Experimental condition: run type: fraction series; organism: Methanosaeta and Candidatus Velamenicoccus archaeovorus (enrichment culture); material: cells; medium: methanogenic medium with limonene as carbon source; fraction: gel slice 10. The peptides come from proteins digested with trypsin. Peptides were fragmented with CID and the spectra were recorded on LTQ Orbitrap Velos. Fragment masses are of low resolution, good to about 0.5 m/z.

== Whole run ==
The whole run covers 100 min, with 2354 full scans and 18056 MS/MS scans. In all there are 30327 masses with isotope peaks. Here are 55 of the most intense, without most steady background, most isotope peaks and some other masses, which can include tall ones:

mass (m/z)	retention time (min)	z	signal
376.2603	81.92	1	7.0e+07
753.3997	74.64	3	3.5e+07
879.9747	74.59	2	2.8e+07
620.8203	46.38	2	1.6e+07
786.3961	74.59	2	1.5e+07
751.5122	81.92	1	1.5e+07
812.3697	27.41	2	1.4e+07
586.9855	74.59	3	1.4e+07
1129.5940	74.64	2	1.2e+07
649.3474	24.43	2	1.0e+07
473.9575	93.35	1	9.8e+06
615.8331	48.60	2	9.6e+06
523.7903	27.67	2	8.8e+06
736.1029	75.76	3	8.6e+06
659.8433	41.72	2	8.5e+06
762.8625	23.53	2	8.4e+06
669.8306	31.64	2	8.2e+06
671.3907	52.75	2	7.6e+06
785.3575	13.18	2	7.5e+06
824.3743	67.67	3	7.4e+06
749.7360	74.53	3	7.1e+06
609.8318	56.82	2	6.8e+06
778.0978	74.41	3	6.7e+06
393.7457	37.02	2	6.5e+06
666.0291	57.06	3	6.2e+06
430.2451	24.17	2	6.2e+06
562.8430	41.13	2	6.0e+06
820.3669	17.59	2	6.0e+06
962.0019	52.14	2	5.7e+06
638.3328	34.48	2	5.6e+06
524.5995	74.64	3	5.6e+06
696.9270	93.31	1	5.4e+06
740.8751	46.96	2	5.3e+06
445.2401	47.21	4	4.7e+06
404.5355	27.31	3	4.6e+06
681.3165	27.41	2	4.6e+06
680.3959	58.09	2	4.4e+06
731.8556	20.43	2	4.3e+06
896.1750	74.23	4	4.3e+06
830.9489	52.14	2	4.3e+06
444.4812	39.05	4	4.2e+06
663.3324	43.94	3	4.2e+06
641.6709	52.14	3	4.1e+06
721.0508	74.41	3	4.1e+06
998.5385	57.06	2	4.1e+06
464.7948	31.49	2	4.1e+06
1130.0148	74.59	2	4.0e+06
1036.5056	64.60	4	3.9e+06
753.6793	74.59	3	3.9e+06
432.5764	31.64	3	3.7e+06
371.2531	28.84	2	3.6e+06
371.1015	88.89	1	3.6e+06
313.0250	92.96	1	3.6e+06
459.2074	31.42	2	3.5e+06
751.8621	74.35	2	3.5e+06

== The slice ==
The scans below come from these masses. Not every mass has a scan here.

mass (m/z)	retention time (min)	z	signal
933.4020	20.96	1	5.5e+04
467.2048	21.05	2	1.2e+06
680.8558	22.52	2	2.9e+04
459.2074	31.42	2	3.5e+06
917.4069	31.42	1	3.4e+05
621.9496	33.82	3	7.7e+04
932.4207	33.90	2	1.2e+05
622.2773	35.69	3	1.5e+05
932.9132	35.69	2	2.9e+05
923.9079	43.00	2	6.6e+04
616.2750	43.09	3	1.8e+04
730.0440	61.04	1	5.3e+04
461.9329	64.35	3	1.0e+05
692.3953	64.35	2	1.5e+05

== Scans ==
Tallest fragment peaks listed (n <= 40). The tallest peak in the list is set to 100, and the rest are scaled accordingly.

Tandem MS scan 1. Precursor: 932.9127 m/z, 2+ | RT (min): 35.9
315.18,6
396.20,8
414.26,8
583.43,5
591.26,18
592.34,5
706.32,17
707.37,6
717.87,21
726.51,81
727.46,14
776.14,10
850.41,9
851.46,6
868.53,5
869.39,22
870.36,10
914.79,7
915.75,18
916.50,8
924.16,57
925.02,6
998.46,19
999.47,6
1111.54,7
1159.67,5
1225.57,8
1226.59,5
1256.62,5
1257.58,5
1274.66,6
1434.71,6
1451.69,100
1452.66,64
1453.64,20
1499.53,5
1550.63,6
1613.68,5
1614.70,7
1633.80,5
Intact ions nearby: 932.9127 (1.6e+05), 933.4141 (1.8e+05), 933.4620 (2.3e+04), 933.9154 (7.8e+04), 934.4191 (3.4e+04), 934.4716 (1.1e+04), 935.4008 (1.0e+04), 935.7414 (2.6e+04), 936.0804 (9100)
Possible sequences:
* QGEVPENLEYN[Deamidated]GNADSK, probability 99%
Marked peaks:
- b3, 315.18
- b4-H2O, 396.20
- b4, 414.26
- y6, 591.26
- y6 M+1, 592.34
- y7, 706.32
- y7 M+1, 707.37
- y13++, 726.51
- y14++, 776.14
- b8-NH3, 850.41
- y8, 869.39
- y8 M+1, 870.36
- parent-H2O++, 924.16
- y9, 998.46
- y9 M+1, 999.47
- y10, 1111.54
- b10, 1159.67
- y11, 1225.57
- y11 M+1, 1226.59
- b11-H2O, 1256.62
- b11, 1274.66
- y13-NH3, 1434.71
- y13, 1451.69
- y13 M+1, 1452.66
- b14-NH3, 1499.53
- y14, 1550.63
- b15-H2O, 1613.68
- b15-NH3, 1614.70

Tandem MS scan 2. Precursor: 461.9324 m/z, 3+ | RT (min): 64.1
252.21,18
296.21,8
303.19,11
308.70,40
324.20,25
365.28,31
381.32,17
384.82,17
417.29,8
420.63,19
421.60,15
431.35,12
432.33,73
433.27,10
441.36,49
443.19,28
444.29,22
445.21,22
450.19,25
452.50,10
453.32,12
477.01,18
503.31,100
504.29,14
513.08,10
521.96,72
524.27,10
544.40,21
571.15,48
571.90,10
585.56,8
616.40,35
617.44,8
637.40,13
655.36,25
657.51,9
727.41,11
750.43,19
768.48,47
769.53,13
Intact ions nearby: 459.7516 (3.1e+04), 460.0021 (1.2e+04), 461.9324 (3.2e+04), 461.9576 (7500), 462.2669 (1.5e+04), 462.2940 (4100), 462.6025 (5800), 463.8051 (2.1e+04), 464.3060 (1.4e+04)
Possible sequences:
* ELVEALLIAEQR, probability 99%
Marked peaks:
- y4++, 252.21
- y2, 303.19
- y5++, 308.70
- b3-H2O, 324.20
- y6++, 365.28
- b7++, 384.82
- y3, 432.33
- y3 M+1, 433.27
- b8++, 441.36
- b4-H2O, 453.32
- b9++, 477.01
- y4, 503.31
- y4 M+1, 504.29
- y9++, 521.96
- b5-H2O, 524.27
- y10++, 571.15
- y5, 616.40
- y5 M+1, 617.44
- b6-H2O, 637.40
- b6, 655.36
- b7, 768.48
- b7 M+1, 769.53

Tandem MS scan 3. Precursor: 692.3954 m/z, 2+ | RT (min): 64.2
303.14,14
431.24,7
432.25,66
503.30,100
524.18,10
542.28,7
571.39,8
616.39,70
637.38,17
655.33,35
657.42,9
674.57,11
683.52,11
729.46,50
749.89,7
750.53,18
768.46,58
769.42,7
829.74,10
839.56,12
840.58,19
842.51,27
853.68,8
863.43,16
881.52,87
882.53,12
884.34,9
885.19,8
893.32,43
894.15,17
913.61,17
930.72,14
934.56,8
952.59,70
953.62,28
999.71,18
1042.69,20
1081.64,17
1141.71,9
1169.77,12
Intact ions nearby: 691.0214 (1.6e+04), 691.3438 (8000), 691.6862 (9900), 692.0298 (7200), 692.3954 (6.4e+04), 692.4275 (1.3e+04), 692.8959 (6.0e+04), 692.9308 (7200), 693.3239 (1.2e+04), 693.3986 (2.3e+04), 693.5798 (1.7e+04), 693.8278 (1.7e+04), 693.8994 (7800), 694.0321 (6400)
The same neutral mass as scan 2, at another charge and at about the same time. The peaks in common include that scan's b6, b7, y2, y3, y4, y5 and y10++.
Possible sequences:
* ELVEALLIAEQR, probability 99%
Marked peaks:
- y2, 303.14
- y3, 432.25
- y4, 503.30
- b5-H2O, 524.18
- b5, 542.28
- y10++, 571.39
- y5, 616.39
- b6-H2O, 637.38
- b6, 655.33
- parent-H2O++, 683.52
- y6, 729.46
- b7-H2O, 750.53
- b7, 768.46
- b7 M+1, 769.42
- y7, 842.51
- b8, 881.52
- b8 M+1, 882.53
- y8, 913.61
- b9-H2O, 934.56
- b9, 952.59
- b9 M+1, 953.62
- y9, 1042.69
- b10, 1081.64
- y10, 1141.71

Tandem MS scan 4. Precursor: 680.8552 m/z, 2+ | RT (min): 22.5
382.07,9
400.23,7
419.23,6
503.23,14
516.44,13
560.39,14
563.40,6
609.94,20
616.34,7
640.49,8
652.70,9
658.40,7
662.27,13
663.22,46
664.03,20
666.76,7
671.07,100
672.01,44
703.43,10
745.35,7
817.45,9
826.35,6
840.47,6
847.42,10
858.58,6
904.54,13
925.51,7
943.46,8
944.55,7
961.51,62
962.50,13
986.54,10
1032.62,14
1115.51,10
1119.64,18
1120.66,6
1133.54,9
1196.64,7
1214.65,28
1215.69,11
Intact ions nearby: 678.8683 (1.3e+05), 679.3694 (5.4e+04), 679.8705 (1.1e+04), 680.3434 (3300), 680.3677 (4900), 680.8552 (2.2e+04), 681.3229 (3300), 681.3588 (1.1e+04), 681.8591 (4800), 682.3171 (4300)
Possible sequences:
* AAVSAGSNSIQEVK, probability 99%
Marked peaks:
- b5, 400.23
- y4, 503.23
- y11++, 560.39
- y12++, 609.94
- y5, 616.34
- b8, 658.40
- y6, 703.43
- b9, 745.35
- y7, 817.45
- b10-H2O, 840.47
- b10, 858.58
- y8, 904.54
- y9-H2O, 943.46
- y9, 961.51
- y9 M+1, 962.50
- b11, 986.54
- y10, 1032.62
- b12, 1115.51
- y11, 1119.64
- y11 M+1, 1120.66
- b13-H2O, 1196.64
- b13, 1214.65
- b13 M+1, 1215.69

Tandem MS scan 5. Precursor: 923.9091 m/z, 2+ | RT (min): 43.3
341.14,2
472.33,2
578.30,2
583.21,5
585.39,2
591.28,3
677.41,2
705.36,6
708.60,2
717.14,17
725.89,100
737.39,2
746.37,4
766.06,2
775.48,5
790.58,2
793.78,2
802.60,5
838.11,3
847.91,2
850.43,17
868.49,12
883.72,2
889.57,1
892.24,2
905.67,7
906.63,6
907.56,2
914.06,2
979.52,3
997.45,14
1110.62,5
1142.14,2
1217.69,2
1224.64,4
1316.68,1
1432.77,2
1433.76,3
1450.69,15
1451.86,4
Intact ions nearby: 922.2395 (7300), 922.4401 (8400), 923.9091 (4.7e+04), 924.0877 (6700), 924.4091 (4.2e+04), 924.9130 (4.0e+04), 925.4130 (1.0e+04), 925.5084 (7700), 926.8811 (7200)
Possible sequences:
* [Gln->pyro-Glu]-QGEVPENLEYNGNADSK, probability 99%
Marked peaks:
- y6, 591.28
- y12++, 677.41
- y7, 705.36
- y13-H2O++, 717.14
- y13++, 725.89
- b7, 737.39
- y14++, 775.48
- b8, 850.43
- y8, 868.49
- b9, 979.52
- y9, 997.45
- y10, 1110.62
- y11, 1224.64
- y13-NH3, 1433.76
- y13, 1450.69
- y13 M+1, 1451.86

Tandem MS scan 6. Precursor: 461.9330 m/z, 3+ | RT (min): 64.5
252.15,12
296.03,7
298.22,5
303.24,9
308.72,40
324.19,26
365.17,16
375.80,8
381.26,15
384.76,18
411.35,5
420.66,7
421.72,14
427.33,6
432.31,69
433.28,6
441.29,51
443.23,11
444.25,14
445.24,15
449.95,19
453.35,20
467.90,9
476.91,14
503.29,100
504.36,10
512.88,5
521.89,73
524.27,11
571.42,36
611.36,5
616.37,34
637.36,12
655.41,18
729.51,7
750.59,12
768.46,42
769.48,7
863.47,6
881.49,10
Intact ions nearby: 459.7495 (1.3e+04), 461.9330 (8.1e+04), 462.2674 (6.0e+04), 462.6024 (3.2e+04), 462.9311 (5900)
The same neutral mass as scan 3, at another charge and at about the same time. Shared peaks include scan 3's b7, b8, y2, y3, y4, y5, y6 and y10++.
Possible sequences:
* ELVEALLIAEQR, probability 99%
Marked peaks:
- y4++, 252.15
- y2, 303.24
- y5++, 308.72
- b3-H2O, 324.19
- y6++, 365.17
- b7-H2O++, 375.80
- b7++, 384.76
- y7++, 421.72
- y3, 432.31
- y3 M+1, 433.28
- b8++, 441.29
- a4, 443.23
- b4-H2O, 453.35
- b9-H2O++, 467.90
- b9++, 476.91
- y4, 503.29
- y4 M+1, 504.36
- y9-H2O++, 512.88
- y9++, 521.89
- b5-H2O, 524.27
- y10++, 571.42
- y5, 616.37
- b6-H2O, 637.36
- b6, 655.41
- y6, 729.51
- b7, 768.46
- b7 M+1, 769.48
- b8-H2O, 863.47
- b8, 881.49

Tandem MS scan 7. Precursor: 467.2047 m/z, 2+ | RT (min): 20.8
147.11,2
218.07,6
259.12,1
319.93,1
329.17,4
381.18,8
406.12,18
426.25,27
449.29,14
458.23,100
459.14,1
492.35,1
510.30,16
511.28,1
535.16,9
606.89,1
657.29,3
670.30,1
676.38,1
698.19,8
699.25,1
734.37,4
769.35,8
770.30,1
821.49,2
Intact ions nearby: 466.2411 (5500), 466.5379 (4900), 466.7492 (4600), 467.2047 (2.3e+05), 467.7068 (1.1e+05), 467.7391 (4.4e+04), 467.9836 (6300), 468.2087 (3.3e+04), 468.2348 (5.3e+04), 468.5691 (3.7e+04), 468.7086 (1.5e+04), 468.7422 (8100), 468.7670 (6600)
Possible sequences:
* EFM[Oxidation]EYAK, probability 99%
Marked peaks:
- y1, 147.11
- y2, 218.07
- b2-H2O, 259.12
- y5++, 329.17
- y3, 381.18
- b3-H2O, 406.12
- parent-H2O++, 458.23
- y4, 510.30
- y4 M+1, 511.28
- b4-H2O, 535.16
- y5, 657.29
- b5-H2O, 698.19
- b6-H2O, 769.35

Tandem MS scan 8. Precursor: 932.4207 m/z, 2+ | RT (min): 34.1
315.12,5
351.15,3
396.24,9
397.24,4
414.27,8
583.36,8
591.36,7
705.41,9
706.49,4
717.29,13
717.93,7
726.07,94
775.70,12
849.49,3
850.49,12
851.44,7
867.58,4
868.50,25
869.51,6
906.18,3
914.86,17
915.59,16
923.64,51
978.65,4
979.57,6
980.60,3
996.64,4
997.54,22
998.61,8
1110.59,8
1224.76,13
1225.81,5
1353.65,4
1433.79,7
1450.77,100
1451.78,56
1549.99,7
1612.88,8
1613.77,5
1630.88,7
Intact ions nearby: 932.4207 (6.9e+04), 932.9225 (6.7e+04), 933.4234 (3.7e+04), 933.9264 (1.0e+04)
Relative to scan 1, the neutral mass is about 0.98 Da lighter. The peaks in common include scan 1's b3, b4, y6, y13++ and y14++.
Possible sequences:
* QGEVPENLEYNGNADSK, probability 99%
Marked peaks:
- b3, 315.12
- b4-H2O, 396.24
- b4, 414.27
- y6, 591.36
- y7, 705.41
- y7 M+1, 706.49
- y13++, 726.07
- y14++, 775.70
- b8-H2O, 849.49
- b8-NH3 or y8-H2O, 850.49
- b8, 867.58
- y8, 868.50
- y8 M+1, 869.51
- parent-H2O++, 923.64
- b9-H2O, 978.65
- b9, 996.64
- y9, 997.54
- y9 M+1, 998.61
- y10, 1110.59
- y11, 1224.76
- y11 M+1, 1225.81
- y12, 1353.65
- y13-NH3, 1433.79
- y13, 1450.77
- y13 M+1, 1451.78
- b15-H2O, 1612.88
- b15, 1630.88

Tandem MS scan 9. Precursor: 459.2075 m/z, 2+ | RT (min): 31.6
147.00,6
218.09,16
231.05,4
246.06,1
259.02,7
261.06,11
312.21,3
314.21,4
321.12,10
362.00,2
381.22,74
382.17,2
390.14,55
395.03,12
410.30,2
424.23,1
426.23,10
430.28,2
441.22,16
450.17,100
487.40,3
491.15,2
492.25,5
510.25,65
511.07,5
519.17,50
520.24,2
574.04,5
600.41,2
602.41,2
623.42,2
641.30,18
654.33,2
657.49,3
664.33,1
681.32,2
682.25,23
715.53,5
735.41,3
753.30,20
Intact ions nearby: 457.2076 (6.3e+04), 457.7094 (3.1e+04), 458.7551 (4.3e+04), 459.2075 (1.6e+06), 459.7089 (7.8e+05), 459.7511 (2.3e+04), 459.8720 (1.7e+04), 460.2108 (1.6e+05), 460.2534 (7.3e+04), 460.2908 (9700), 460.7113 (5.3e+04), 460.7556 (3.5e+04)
Relative to scan 7, the neutral mass is about 15.99 Da lighter. Recurring here: scan 7's y1, y2, y3 and y4. Shifted by that mass, divided by the ion's charge: that scan's y5 to 641.30, y5++ to 321.12.
Possible sequences:
* EFMEYAK, probability 99%
Marked peaks:
- y1, 147.00
- y2, 218.09
- b2-H2O, 259.02
- y5++, 321.12
- y3, 381.22
- y3 M+1, 382.17
- b3-H2O, 390.14
- y6++, 395.03
- parent-H2O++, 450.17
- y4-H2O, 492.25
- y4, 510.25
- y4 M+1, 511.07
- b4-H2O, 519.17
- b4-H2O M+1, 520.24
- y5-H2O, 623.42
- y5, 641.30
- b5-H2O, 682.25
- b6-H2O, 753.30

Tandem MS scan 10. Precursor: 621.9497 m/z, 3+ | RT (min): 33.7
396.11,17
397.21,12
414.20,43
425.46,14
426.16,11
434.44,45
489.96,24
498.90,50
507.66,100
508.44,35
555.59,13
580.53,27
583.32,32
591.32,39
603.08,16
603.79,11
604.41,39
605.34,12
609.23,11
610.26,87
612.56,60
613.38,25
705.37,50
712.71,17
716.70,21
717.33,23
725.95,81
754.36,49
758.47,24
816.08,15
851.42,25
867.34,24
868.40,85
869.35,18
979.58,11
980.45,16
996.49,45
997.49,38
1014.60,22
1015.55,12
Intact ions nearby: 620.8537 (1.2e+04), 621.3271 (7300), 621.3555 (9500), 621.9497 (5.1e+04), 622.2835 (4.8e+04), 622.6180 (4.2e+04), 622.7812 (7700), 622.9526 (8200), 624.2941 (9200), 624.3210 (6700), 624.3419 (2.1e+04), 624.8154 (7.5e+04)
The same neutral mass as scan 8, at another charge and at about the same time. The peaks in common include scan 8's b4, b8, b9, y6, y7 and y13++.
Possible sequences:
* QGEVPENLEYNGNADSK, probability 90%
Marked peaks:
- b4-H2O, 396.11
- b4, 414.20
- b8++, 434.44
- b9-H2O++, 489.96
- b9++, 498.90
- b10++, 580.53
- y6, 591.32
- y11-H2O++, 603.79
- y11++, 612.56
- y7, 705.37
- y13++, 725.95
- b7, 754.36
- b14++, 758.47
- b15++, 816.08
- y8-NH3, 851.42
- b8, 867.34
- y8 or y16++, 868.40
- y9-NH3, 980.45
- b9, 996.49

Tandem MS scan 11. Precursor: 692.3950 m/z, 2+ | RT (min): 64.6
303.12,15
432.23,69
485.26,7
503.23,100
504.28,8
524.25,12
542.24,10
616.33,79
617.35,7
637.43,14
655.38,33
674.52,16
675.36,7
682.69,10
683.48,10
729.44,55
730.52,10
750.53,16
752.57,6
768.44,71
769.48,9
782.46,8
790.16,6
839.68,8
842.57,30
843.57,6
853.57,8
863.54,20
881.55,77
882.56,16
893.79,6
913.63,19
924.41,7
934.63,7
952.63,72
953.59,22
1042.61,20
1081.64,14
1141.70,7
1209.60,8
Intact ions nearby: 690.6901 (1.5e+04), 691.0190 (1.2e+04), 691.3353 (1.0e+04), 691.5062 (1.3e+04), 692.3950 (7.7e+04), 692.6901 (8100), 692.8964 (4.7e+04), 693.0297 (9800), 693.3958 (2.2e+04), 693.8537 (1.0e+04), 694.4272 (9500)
The same neutral mass as scan 2, at another charge and at about the same time. Shared peaks include that scan's b6, b7, y2, y3, y4 and y5.
Possible sequences:
* ELVEALLIAEQR, probability 99%
Marked peaks:
- y2, 303.12
- y3, 432.23
- y4-H2O, 485.26
- y4, 503.23
- y4 M+1, 504.28
- b5-H2O, 524.25
- b5, 542.24
- y5, 616.33
- y5 M+1, 617.35
- b6-H2O, 637.43
- b6, 655.38
- y6, 729.44
- y6 M+1, 730.52
- b7-H2O, 750.53
- b7, 768.44
- b7 M+1, 769.48
- y7, 842.57
- y7 M+1, 843.57
- a8, 853.57
- b8-H2O, 863.54
- b8, 881.55
- b8 M+1, 882.56
- y8, 913.63
- b9-H2O, 934.63
- b9, 952.63
- b9 M+1, 953.59
- y9, 1042.61
- b10, 1081.64
- y10, 1141.70
- b11, 1209.60

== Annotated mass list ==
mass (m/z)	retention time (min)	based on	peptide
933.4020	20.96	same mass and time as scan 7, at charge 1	EFM[Oxidation]EYAK
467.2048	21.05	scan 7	EFM[Oxidation]EYAK
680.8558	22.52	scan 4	AAVSAGSNSIQEVK
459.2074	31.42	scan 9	EFMEYAK
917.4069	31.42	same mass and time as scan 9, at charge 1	EFMEYAK
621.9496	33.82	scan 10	QGEVPENLEYNGNADSK
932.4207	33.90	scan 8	QGEVPENLEYNGNADSK
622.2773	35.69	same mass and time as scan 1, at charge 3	QGEVPENLEYN[Deamidated]GNADSK
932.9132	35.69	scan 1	QGEVPENLEYN[Deamidated]GNADSK
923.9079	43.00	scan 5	[Gln->pyro-Glu]-QGEVPENLEYNGNADSK
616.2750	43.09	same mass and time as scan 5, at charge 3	[Gln->pyro-Glu]-QGEVPENLEYNGNADSK
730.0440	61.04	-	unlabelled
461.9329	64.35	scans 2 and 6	ELVEALLIAEQR
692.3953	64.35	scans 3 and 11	ELVEALLIAEQR